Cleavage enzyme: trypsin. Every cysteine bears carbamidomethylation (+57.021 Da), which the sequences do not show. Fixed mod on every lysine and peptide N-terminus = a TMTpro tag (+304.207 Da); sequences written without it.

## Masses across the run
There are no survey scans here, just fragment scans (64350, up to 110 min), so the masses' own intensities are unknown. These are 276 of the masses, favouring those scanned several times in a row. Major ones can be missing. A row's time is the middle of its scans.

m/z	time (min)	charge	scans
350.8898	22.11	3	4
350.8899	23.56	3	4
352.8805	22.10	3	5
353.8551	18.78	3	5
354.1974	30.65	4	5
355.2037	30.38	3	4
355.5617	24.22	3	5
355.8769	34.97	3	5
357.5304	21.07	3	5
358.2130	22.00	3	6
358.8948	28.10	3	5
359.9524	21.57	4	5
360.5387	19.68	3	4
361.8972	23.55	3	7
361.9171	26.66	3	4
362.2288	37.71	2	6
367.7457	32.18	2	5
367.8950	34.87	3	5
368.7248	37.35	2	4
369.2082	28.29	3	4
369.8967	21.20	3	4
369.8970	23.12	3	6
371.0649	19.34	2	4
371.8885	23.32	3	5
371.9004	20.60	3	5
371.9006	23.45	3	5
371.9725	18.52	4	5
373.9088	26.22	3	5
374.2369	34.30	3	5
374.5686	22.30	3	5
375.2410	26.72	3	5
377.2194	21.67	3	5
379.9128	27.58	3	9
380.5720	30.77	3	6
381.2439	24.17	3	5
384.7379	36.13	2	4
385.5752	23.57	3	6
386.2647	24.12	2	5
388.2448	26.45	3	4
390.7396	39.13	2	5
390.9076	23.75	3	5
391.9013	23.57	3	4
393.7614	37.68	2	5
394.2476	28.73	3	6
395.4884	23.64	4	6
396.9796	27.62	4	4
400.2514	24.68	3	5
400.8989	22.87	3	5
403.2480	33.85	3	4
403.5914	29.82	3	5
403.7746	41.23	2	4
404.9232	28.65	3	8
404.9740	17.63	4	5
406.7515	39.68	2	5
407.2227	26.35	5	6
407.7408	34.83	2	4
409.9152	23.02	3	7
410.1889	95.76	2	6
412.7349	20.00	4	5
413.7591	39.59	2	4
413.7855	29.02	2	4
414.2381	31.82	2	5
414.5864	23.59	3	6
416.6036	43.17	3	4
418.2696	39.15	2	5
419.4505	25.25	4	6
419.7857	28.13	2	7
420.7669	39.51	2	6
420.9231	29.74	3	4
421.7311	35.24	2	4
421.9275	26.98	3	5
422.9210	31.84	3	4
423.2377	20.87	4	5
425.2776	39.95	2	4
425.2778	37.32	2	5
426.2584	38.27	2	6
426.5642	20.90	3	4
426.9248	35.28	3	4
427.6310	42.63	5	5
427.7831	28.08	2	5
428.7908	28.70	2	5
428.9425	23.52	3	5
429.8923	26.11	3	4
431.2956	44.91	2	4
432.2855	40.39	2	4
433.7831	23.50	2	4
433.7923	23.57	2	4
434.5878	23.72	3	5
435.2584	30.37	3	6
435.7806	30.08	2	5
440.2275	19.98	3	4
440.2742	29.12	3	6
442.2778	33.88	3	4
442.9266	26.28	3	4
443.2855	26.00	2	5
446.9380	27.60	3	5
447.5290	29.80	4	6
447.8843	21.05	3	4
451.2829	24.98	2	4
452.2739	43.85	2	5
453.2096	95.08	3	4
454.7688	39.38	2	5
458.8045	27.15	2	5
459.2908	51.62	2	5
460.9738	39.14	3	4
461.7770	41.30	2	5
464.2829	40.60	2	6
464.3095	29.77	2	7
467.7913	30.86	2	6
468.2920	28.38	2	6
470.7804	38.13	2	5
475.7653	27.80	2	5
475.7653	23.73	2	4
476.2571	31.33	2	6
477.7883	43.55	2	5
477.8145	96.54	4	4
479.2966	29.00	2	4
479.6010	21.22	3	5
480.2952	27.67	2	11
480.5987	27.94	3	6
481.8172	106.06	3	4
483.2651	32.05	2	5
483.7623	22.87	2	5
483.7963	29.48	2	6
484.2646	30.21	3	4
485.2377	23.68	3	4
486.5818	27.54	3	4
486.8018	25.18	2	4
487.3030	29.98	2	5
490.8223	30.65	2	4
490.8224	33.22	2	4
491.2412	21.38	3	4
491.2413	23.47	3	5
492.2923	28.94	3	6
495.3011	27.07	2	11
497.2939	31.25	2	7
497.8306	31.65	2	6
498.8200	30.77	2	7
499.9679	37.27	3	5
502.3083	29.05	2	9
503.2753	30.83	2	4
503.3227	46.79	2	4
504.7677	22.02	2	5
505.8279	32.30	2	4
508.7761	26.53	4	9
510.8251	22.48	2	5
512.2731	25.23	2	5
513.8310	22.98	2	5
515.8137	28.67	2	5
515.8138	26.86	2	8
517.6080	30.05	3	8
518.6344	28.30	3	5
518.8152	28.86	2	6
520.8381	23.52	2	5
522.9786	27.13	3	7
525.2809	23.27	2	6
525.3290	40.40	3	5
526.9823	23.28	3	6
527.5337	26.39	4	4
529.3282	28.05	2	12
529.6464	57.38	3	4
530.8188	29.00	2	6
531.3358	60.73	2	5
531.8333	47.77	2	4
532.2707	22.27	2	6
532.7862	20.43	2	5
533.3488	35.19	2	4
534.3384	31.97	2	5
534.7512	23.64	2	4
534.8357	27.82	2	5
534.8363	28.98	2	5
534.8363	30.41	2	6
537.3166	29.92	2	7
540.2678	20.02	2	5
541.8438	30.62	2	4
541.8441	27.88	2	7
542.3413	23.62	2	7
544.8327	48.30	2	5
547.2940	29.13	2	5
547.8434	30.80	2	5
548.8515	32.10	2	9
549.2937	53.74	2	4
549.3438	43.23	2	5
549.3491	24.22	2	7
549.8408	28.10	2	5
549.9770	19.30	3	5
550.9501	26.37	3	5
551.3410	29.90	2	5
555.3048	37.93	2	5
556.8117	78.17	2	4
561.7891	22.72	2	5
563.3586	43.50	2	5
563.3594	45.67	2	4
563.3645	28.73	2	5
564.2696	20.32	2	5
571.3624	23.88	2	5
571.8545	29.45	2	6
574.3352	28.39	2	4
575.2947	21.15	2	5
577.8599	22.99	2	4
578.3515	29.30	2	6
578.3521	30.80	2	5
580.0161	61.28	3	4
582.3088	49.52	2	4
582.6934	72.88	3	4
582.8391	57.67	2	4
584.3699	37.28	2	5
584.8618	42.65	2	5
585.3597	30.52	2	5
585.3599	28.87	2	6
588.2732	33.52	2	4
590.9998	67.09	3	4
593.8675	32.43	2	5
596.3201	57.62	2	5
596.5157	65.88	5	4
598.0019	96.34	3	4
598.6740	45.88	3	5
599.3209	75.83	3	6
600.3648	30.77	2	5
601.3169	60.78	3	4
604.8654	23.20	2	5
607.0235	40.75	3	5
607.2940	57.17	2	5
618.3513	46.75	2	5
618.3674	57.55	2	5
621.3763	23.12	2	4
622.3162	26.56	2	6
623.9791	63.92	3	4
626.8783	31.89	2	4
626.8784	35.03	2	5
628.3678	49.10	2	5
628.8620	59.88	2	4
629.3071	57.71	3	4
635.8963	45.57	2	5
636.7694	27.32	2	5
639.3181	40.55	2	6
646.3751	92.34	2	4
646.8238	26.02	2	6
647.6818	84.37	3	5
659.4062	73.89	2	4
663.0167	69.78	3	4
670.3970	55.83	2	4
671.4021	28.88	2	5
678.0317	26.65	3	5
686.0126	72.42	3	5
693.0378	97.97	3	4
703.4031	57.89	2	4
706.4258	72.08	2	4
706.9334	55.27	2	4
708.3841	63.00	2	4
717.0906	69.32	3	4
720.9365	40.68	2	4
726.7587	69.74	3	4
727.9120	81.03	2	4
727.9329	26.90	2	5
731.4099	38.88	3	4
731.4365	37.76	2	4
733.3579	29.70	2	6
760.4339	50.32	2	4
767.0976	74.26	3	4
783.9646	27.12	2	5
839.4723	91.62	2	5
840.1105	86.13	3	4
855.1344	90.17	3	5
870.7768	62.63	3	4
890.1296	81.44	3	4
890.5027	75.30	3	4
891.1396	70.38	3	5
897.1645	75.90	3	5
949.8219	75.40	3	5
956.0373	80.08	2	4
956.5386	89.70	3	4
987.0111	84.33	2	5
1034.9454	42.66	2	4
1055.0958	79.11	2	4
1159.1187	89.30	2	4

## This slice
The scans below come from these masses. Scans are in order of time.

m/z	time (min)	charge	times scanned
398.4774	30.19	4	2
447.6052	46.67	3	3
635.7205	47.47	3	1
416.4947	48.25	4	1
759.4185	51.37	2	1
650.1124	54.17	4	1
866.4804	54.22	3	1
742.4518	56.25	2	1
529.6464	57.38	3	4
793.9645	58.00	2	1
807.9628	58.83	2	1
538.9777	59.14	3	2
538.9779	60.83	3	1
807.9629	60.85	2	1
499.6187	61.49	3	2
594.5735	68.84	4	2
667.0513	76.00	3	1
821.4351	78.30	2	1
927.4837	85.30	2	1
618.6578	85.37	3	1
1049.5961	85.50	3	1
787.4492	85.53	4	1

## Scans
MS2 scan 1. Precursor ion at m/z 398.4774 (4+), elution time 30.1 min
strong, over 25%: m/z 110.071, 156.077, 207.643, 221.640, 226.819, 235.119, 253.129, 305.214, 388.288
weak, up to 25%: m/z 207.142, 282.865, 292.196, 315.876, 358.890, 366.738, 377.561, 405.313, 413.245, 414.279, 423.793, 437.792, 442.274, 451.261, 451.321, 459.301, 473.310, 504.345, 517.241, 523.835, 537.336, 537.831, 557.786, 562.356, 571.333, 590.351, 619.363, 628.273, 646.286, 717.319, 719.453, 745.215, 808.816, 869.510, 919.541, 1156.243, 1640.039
Assigned peaks:
156.077 y1
253.129 y2
517.241 y4
646.286 y5
717.319 y6
442.274 b1
221.640 b1 2+
437.792 b2 2+
292.196 b2 3+
473.310 b3 2+
315.876 b3 3+
537.831 b4 2+
358.890 b4 3+
619.363 b5 2+
413.245 b5 3+
235.119 y2-H2O
628.273 y5-H2O
414.279 a1
504.345 KA internal
110.071 immonium H
305.214 intact tag
First choice: HKAEYTPH
Probability: 0.99

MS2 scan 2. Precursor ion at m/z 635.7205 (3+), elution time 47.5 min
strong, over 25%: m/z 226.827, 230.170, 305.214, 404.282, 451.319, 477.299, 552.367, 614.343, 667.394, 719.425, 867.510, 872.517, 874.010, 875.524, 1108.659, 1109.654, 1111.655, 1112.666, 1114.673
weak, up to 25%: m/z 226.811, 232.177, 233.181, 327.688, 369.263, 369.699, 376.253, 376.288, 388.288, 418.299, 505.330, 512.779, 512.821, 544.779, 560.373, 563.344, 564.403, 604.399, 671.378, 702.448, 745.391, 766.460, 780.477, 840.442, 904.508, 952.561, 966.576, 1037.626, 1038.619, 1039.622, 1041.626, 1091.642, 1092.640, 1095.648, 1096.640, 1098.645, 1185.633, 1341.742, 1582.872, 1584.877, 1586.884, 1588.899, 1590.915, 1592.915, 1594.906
Assigned peaks:
451.319 y1
564.403 y2
780.477 y4
952.561 y6
369.263 b1 2+
477.299 b3 2+
512.821 b4 2+
563.344 b5 2+
1341.742 b7
671.378 b7 2+
305.214 intact tag
First choice: KTDATTDLK
Probability: 0.99

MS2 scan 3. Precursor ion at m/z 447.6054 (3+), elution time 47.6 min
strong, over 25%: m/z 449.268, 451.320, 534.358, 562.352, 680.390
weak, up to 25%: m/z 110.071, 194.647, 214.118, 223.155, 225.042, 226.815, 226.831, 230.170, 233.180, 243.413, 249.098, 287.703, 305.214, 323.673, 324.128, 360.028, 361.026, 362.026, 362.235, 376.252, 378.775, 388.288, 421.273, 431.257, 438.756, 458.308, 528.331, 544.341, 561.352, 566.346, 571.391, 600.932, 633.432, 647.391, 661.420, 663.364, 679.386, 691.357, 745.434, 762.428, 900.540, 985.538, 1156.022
Assigned peaks:
451.320 y1
566.346 y2
680.390 y3
362.235 b1
449.268 b2
562.352 b3
661.420 b4
663.364 y3-NH3
762.428 y4-NH3
431.257 b2-H2O
544.341 b3-H2O
421.273 a2
534.358 a3
214.118 VN internal
305.214 intact tag
First choice: GSLVNDK
Probability: 0.98

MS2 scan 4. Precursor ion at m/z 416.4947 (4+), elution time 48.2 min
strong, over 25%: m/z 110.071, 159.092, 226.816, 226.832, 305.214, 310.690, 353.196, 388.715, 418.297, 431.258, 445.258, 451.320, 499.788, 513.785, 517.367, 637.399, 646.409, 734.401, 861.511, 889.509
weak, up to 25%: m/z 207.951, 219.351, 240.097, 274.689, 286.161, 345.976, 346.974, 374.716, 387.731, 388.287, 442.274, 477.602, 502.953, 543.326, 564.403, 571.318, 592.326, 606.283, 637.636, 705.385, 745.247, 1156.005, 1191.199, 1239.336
Assigned peaks:
451.320 y1
637.399 y2
387.731 y3 2+
705.385 b3
353.196 b3 2+
388.715 b4 2+
889.509 b5
445.258 b5 2+
513.785 b6 2+
310.690 y2-NH3 2+
861.511 a5
110.071 immonium H
159.092 immonium W
305.214 intact tag
First choice: RDEAIHWK
Probability: 0.99

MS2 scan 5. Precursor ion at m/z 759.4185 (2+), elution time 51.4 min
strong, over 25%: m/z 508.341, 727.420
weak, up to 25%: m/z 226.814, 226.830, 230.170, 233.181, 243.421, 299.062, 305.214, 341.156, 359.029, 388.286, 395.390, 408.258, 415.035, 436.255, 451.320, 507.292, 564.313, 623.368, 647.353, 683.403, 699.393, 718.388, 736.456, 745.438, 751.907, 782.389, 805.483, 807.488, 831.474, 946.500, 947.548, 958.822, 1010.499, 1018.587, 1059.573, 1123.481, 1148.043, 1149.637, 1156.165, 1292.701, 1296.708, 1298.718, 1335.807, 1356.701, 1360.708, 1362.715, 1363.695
Assigned peaks:
451.320 y1
508.341 y2
623.368 y3
736.456 y4
807.488 y5
436.255 b1
507.292 b2
564.313 b3
782.389 b5
1010.499 b7
947.548 y7-CH4SO
1018.587 y8-CH4SO
647.353 b4-CH4SO
718.388 b5-CH4SO
831.474 b6-CH4SO
946.500 b7-CH4SO
408.258 a1
727.420 p-CH4SO 2+
305.214 intact tag
First choice: MAGM(ox)AIDGK
Probability: 0.99

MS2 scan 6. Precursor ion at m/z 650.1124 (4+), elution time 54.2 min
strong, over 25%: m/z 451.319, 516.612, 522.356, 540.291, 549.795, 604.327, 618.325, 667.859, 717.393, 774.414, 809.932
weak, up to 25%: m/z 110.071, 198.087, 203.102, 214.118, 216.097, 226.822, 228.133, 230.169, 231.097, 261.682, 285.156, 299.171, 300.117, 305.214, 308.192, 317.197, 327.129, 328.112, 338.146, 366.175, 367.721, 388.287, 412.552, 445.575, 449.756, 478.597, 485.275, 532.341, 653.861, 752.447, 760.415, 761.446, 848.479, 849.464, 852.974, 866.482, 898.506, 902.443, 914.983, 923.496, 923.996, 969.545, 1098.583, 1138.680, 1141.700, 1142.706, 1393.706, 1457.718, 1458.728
Assigned peaks:
451.319 y1
522.356 y2
261.682 y2 2+
752.447 y4
866.482 y5
532.341 b2
761.446 b4
898.506 b5
449.756 b5 2+
969.545 b6
485.275 b6 2+
1098.583 b7
549.795 b7 2+
618.325 b8 2+
412.552 b8 3+
667.859 b9 2+
445.575 b9 3+
717.393 b10 2+
478.597 b10 3+
774.414 b11 2+
516.612 b11 3+
809.932 b12 2+
540.291 b12 3+
923.496 b14 2+
317.197 y3-H2O 2+
367.721 y4-H2O 2+
848.479 y5-H2O
849.464 y5-NH3
914.983 b14-NH3 2+
198.087 NT-H2O internal
203.102 TE-CO internal
214.118 VN internal
216.097 NT internal
228.133 LN internal
231.097 TE internal
285.156 VNA internal
299.171 NAL internal
338.146 HAE internal
366.175 EHV internal
110.071 immonium H
305.214 intact tag
923.996 b14 2+ iso1
First choice: QVTQHAEHVVNALNTEAK
Probability: 0.99

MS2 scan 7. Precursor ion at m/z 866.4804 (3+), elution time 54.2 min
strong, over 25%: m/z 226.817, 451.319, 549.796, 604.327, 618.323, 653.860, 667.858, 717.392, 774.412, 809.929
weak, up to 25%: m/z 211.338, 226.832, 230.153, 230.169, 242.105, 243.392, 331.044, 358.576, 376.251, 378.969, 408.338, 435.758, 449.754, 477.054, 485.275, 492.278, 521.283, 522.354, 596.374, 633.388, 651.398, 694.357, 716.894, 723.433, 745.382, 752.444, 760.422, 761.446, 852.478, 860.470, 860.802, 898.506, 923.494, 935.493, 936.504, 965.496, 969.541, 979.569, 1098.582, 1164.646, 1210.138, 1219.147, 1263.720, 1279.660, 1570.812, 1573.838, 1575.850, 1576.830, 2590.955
The same neutral mass as scan 6, in a different charge state and at about the same time. Recurring here: that scan's b9 2+, b10 2+, b11 2+, b12 2+, b14 2+, y1, y2 and y4.
Assigned peaks:
451.319 y1
522.354 y2
651.398 y3
752.444 y4
979.569 y6
1164.646 y8
1263.720 y9
633.388 b3
761.446 b4
898.506 b5
449.754 b5 2+
969.541 b6
485.275 b6 2+
1098.582 b7
549.796 b7 2+
618.323 b8 2+
667.858 b9 2+
717.392 b10 2+
774.412 b11 2+
809.929 b12 2+
923.494 b14 2+
965.496 b15-NH3 2+
860.470 p-H2O 3+
860.802 p-NH3 3+
First choice: QVTQHAEHVVNALNTEAK
Probability: 0.98

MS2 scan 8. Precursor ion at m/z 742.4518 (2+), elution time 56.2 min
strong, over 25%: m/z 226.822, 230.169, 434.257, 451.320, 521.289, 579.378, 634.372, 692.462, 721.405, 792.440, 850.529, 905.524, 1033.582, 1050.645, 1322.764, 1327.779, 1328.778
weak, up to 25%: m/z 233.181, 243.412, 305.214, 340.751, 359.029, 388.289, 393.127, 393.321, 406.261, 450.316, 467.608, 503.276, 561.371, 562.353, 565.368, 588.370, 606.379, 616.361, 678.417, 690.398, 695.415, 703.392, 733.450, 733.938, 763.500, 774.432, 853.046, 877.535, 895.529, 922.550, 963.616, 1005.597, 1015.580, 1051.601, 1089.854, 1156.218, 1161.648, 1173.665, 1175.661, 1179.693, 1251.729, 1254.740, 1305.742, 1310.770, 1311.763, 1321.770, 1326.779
Assigned peaks:
451.320 y1
579.378 y2
692.462 y3
763.500 y4
850.529 y5
963.616 y6
1050.645 y7
434.257 b1
521.289 b2
634.372 b3
721.405 b4
792.440 b5
905.524 b6
1033.582 b7
561.371 y2-H2O
562.353 y2-NH3
503.276 b2-H2O
616.361 b3-H2O
703.392 b4-H2O
774.432 b5-H2O
1015.580 b7-H2O
406.261 a1
606.379 a3
877.535 a6
733.450 p-H2O 2+
733.938 p-NH3 2+
305.214 intact tag
First choice: ESISALQK
Probability: 0.99

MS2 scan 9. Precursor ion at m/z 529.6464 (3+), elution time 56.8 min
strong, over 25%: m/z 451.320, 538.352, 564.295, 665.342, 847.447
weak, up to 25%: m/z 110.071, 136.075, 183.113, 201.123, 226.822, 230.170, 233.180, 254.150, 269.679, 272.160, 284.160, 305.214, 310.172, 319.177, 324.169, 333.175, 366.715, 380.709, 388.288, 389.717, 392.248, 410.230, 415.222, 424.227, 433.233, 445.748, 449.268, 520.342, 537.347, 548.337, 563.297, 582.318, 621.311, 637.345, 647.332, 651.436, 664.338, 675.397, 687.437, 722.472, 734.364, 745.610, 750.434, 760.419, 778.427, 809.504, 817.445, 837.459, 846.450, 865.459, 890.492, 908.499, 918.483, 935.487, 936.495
Assigned peaks:
451.320 y1
538.352 y2
269.679 y2 2+
651.436 y3
722.472 y4
809.504 y5
392.248 b1
449.268 b2
564.295 b3
665.342 b4
778.427 b5
865.459 b6
936.495 b7
520.342 y2-H2O
647.332 b4-H2O
760.419 b5-H2O
847.447 b6-H2O
918.483 b7-H2O
637.345 a4
750.434 a5
837.459 a6
908.499 a7
183.113 LS-H2O internal
201.123 LS internal
254.150 LSA-H2O internal
272.160 LSA internal
305.214 intact tag
First choice: SGDTLSAISK
Probability: 0.99

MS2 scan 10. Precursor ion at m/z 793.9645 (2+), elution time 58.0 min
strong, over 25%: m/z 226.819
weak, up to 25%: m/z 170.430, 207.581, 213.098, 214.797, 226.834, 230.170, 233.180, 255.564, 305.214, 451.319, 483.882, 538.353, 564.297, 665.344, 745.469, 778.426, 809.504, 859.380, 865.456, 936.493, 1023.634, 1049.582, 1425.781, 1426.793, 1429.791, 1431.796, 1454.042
The same neutral mass as scan 9, in a different charge state. Shared peaks include scan 9's b3, b4, b5, b6, b7, y1, y2 and y5.
Assigned peaks:
451.319 y1
538.353 y2
809.504 y5
1023.634 y7
564.297 b3
665.344 b4
778.426 b5
865.456 b6
936.493 b7
1049.582 b8
305.214 intact tag
First choice: SGDTLSAISK
Probability: 0.99

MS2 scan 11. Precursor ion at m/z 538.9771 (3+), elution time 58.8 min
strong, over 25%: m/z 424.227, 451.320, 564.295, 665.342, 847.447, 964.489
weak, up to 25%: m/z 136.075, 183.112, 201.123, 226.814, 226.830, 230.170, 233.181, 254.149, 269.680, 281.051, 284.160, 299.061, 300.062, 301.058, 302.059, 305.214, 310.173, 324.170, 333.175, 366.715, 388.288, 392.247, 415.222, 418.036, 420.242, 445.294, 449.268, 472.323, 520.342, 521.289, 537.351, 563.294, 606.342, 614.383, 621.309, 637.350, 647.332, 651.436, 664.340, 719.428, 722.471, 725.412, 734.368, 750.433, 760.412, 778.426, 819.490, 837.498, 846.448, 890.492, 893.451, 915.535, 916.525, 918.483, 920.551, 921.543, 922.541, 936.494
Compared with scan 9, the neutral mass is about 27.99 Da heavier. Recurring here: that scan's b2, b3, b4, b5, y1, y2 2+, y3 and y4. Moved by the same mass: scan 9's b6 to 893.451, b7 to 964.489, y5 to 837.498.
Assigned peaks:
451.320 y1
269.680 y2 2+
651.436 y3
722.471 y4
837.498 y5
392.247 b1
449.268 b2
564.295 b3
665.342 b4
778.426 b5
893.451 b6
964.489 b7
520.342 y2-H2O
819.490 y5-H2O
647.332 b4-H2O
760.412 b5-H2O
637.350 a4
750.433 a5
936.494 a7
183.112 IS-H2O internal
201.123 IS internal
305.214 intact tag
First choice: SGDTLS(fo)AISK
Probability: 0.90

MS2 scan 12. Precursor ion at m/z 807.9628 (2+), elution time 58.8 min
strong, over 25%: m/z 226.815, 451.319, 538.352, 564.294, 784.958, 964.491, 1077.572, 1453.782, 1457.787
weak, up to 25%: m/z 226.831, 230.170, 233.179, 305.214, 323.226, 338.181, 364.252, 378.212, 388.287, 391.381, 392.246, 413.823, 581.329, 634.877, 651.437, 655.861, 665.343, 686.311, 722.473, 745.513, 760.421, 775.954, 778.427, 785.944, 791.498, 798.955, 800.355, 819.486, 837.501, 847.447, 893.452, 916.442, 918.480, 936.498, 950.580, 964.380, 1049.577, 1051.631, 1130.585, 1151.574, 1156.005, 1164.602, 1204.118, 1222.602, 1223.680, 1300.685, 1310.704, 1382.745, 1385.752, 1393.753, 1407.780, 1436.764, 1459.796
The same neutral mass as scan 11, at another charge and at about the same time. The peaks in common include scan 11's b4, b5, b6, b7, y1, y3, y4 and y5.
Assigned peaks:
451.319 y1
538.352 y2
651.437 y3
722.473 y4
837.501 y5
950.580 y6
1051.631 y7
1223.680 y9
392.246 b1
564.294 b3
665.343 b4
778.427 b5
893.452 b6
964.491 b7
1077.572 b8
1164.602 b9
819.486 y5-H2O
760.421 b5-H2O
364.252 a1
936.498 a7
1049.577 a8
798.955 p-H2O 2+
305.214 intact tag
First choice: SGDTLS(fo)AISK
Probability: 0.90

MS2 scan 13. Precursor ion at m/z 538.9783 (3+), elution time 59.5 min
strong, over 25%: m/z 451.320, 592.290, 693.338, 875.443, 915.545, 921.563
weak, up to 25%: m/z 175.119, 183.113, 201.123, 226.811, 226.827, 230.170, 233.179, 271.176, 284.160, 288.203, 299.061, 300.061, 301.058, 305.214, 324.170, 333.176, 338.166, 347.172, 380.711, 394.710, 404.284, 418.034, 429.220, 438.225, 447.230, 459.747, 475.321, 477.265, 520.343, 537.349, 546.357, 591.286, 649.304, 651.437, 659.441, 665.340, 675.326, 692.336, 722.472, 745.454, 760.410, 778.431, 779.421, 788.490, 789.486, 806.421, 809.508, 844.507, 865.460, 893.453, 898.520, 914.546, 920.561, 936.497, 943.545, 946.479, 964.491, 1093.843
Same neutral mass as scan 12, at another charge. A modification may sit on another residue here, which would move the fragments between the two sites. The peaks in common include that scan's b6, b7, y1, y3 and y4.
Assigned peaks:
451.320 y1
651.437 y3
722.472 y4
809.508 y5
477.265 b2
592.290 b3
693.338 b4
806.421 b5
893.453 b6
964.491 b7
520.343 y2-H2O
675.326 b4-H2O
875.443 b6-H2O
946.479 b7-H2O
665.340 a4
778.431 a5
865.460 a6
936.497 a7
183.113 LS-H2O internal
201.123 LS internal
305.214 intact tag
First choice: S(fo)GDTLSAISK
Probability: 0.85

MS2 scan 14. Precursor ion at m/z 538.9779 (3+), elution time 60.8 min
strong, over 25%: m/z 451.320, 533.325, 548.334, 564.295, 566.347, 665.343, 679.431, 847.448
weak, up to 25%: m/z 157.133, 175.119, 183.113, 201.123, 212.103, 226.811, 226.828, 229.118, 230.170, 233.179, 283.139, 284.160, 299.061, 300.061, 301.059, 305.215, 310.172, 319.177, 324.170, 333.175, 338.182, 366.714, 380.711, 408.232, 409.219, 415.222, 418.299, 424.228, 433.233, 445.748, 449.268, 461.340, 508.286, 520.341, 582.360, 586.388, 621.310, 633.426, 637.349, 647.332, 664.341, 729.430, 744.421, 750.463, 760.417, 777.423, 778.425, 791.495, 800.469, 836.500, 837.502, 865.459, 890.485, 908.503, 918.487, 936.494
Same neutral mass as scan 12, in a different charge state, but 2 min later. A modification may sit on another residue here, which would move the fragments between the two sites. Recurring here: scan 12's b3, b4, b5, y1 and y5.
Assigned peaks:
451.320 y1
566.347 y2
679.431 y3
750.463 y4
837.502 y5
449.268 b2
564.295 b3
665.343 b4
778.425 b5
865.459 b6
936.494 b7
548.334 y2-H2O
647.332 b4-H2O
760.417 b5-H2O
847.448 b6-H2O
918.487 b7-H2O
637.349 a4
908.503 a7
183.113 LS-H2O internal
201.123 LS internal
229.118 IS(fo) internal
305.215 intact tag
First choice: SGDTLSAIS(fo)K
Probability: 0.90

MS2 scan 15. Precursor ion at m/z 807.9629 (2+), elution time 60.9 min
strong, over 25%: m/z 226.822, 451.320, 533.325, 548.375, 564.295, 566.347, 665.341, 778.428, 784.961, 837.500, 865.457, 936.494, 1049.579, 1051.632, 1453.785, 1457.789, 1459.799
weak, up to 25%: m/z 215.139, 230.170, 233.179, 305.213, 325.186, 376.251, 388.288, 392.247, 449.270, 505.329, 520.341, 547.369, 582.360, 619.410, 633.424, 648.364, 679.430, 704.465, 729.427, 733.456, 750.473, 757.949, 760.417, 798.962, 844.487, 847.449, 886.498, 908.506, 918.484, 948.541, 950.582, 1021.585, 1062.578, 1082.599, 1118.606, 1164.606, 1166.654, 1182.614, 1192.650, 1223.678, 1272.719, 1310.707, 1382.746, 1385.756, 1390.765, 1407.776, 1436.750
Same precursor as scan 12, but 2 min later. A modification may sit on another residue here, which would move the fragments between the two sites. Shared peaks include scan 12's b4, b5, b9, y1, y5, y6, y7 and y9.
Assigned peaks:
451.320 y1
566.347 y2
679.430 y3
750.473 y4
837.500 y5
950.582 y6
1051.632 y7
1166.654 y8
1223.678 y9
392.247 b1
449.270 b2
564.295 b3
665.341 b4
778.428 b5
865.457 b6
936.494 b7
1049.579 b8
1164.606 b9
760.417 b5-H2O
847.449 b6-H2O
918.484 b7-H2O
908.506 a7
1021.585 a8
798.962 p-H2O 2+
215.139 TL internal
305.213 intact tag
First choice: SGDTLSAIS(fo)K
Probability: 0.90

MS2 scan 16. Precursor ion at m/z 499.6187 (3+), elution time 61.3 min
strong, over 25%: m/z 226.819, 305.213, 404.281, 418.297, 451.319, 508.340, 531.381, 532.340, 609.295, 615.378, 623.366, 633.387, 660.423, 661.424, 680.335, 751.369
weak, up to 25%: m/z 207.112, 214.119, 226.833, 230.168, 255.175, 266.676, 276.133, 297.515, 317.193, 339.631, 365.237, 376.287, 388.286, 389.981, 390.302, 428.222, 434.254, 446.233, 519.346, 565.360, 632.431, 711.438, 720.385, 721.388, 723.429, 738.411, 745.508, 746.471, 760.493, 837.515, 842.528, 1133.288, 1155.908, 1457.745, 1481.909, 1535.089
Assigned peaks:
317.193 y3
446.233 y4
609.295 y5
680.335 y6
751.369 y7
404.281 b1
532.340 b2
633.387 b3
746.471 b4
428.222 y4-H2O
615.378 b3-H2O
376.287 a1
305.213 intact tag
First choice: VQTLAAYEAAR
Probability: 0.99

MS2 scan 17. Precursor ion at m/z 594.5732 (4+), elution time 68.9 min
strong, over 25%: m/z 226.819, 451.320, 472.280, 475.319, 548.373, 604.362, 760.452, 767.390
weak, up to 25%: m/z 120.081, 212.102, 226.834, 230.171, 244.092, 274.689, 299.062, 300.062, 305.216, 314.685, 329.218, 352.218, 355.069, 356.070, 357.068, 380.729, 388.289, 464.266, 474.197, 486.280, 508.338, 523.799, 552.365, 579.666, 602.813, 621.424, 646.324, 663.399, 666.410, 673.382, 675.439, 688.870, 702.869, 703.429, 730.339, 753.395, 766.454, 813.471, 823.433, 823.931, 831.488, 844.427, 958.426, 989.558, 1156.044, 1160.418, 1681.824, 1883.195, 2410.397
Assigned peaks: no assignments
First choice: not identified

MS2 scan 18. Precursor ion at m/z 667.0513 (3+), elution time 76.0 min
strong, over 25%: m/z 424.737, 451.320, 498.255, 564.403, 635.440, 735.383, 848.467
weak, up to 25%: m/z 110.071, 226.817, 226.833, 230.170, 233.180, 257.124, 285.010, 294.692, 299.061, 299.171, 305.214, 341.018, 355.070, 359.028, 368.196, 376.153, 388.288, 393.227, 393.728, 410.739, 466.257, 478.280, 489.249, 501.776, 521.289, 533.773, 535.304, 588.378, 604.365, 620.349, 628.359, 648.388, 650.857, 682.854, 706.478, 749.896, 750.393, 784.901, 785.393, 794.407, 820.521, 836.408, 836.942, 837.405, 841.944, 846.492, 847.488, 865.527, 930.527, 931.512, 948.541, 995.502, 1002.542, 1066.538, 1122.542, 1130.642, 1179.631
Assigned peaks:
451.320 y1
564.403 y2
635.440 y3
706.478 y4
820.521 y5
521.289 b2
735.383 b4
848.467 b5
995.502 b6
1066.538 b7
1179.631 b8
1002.542 b7-CH4SO
257.124 NAA internal
299.171 ALN internal
376.153 DIM(ox) internal
305.214 intact tag
First choice: SEVDIM(ox)ALNAAIK
Probability: 0.99

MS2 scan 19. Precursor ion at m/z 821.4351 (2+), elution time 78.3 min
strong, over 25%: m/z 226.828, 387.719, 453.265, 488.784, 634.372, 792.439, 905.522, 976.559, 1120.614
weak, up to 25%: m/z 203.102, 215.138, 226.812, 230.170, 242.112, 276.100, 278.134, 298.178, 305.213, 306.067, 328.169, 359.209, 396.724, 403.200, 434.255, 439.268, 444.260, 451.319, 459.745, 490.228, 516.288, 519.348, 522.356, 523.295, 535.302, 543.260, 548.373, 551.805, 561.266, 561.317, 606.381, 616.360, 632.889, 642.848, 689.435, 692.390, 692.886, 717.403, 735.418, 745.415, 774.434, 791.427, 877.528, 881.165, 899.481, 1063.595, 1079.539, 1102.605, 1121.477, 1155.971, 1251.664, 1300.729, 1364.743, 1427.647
Assigned peaks:
278.134 y3
434.255 b1
535.302 b2
634.372 b3
735.418 b4
792.439 b5
905.522 b6
976.559 b7
1063.595 b8
1120.614 b9
1251.664 b10
1364.743 b11
561.266 y6-H2O
616.360 b3-H2O
717.403 b4-H2O
774.434 b5-H2O
1102.605 b9-H2O
606.381 a3
877.528 a6
203.102 TT internal
215.138 LT internal
276.100 SGM internal
403.200 GMLT internal
305.213 intact tag
First choice: ETVTGIASGMLTTG
Probability: 0.99

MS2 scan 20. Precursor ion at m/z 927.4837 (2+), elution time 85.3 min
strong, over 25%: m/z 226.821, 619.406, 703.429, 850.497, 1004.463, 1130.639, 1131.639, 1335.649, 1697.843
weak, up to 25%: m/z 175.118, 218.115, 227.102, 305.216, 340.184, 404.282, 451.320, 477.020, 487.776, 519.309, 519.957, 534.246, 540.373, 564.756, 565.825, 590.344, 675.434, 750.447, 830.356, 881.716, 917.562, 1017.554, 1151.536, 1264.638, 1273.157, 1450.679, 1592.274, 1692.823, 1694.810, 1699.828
Assigned peaks:
175.118 y1
534.246 y4
1004.463 y8
1151.536 y9
1335.649 y11
1450.679 y12
404.282 b1
519.309 b2
590.344 b3
703.429 b4
850.497 b5
675.434 a4
305.216 intact tag
First choice: VDALFPPFETEER
Probability: 0.99

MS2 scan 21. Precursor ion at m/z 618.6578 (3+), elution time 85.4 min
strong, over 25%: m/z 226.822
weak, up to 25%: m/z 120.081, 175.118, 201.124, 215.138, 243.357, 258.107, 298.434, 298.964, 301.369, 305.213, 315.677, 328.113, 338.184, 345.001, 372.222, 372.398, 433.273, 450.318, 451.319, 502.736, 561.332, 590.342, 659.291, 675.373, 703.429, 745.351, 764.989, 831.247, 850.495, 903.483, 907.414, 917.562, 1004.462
The same neutral mass as scan 20, in a different charge state and at about the same time. Recurring here: that scan's b3, b4, b5, y1 and y8.
Assigned peaks:
175.118 y1
907.414 y7
1004.462 y8
502.736 y8 2+
590.342 b3
703.429 b4
850.495 b5
120.081 immonium F
305.213 intact tag
First choice: VDALFPPFETEER
Probability: 0.90

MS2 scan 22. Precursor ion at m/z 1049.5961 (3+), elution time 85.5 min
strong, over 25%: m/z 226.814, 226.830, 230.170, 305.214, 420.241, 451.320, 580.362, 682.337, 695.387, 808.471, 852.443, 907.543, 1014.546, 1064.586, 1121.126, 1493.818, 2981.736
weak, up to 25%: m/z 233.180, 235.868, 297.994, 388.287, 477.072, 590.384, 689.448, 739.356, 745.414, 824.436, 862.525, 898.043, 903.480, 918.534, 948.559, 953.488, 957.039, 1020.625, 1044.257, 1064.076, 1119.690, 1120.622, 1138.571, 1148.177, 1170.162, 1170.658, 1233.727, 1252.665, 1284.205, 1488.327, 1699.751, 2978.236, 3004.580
Assigned peaks:
451.320 y1
580.362 y2
695.387 y3
808.471 y4
907.543 y5
1020.625 y6
1119.690 y7
862.525 y10 2+
898.043 y11 2+
948.559 y12 2+
1148.177 y16 2+
420.241 b1
682.337 b3
739.356 b4
852.443 b5
953.488 b6
1138.571 b8
957.039 b13 2+
1014.546 b14 2+
1064.076 b15 2+
1120.622 b16 2+
1170.162 b17 2+
1284.205 b19 2+
305.214 intact tag
1064.586 b15 2+ iso1
1121.126 b16 2+ iso1
1170.658 b17 2+ iso1
First choice: DFDGLTGQLTAGKDVLVLDEK
Probability: 0.99

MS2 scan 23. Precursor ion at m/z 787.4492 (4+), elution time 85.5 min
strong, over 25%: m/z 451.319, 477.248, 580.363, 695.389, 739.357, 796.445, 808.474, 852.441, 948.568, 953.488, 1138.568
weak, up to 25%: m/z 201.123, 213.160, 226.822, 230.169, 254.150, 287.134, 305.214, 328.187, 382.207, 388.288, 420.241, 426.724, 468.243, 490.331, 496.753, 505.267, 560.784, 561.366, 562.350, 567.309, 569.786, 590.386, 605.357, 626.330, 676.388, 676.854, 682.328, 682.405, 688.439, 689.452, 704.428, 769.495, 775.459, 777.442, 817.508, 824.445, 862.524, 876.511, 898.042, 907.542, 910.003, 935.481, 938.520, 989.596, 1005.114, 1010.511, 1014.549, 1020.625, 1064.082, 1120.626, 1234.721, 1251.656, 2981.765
Same neutral mass as scan 22, at another charge and at about the same time. Shared peaks include scan 22's y2, y3, y4, y5, y6, y10 2+, y11 2+ and y12 2+.
Assigned peaks:
451.319 y1
580.363 y2
695.389 y3
808.474 y4
907.542 y5
1020.625 y6
1234.721 y8
862.524 y10 2+
898.042 y11 2+
948.568 y12 2+
1005.114 y13 2+
420.241 b1
567.309 b2
739.357 b4
852.441 b5
953.488 b6
1010.511 b7
1138.568 b8
1251.656 b9
1014.549 b14 2+
1064.082 b15 2+
1120.626 b16 2+
562.350 y2-H2O
935.481 b6-H2O
824.445 a5
213.160 VL internal
287.134 TGQ internal
328.187 DVL internal
490.331 GK internal
561.366 AGK internal
605.357 GKD internal
704.428 GKDV internal
305.214 intact tag
First choice: DFDGLTGQLTAGKDVLVLDEK
Probability: 0.99

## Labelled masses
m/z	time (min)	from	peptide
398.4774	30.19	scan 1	HKAEYTPH
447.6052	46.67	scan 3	GSLVNDK
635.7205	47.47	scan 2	KTDATTDLK
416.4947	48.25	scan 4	RDEAIHWK
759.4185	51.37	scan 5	MAGM(ox)AIDGK
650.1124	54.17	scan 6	QVTQHAEHVVNALNTEAK
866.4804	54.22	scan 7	QVTQHAEHVVNALNTEAK
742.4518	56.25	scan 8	ESISALQK
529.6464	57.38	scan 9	SGDTLSAISK
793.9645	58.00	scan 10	SGDTLSAISK
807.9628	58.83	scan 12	SGDTLS(fo)AISK
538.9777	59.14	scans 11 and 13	SGDTLS(fo)AISK
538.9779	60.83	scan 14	SGDTLSAIS(fo)K
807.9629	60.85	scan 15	SGDTLSAIS(fo)K
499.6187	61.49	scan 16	VQTLAAYEAAR
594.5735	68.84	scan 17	unlabelled
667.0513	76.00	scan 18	SEVDIM(ox)ALNAAIK
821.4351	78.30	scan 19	ETVTGIASGMLTTG
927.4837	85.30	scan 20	VDALFPPFETEER
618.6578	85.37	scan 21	VDALFPPFETEER
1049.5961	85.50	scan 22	DFDGLTGQLTAGKDVLVLDEK
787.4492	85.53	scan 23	DFDGLTGQLTAGKDVLVLDEK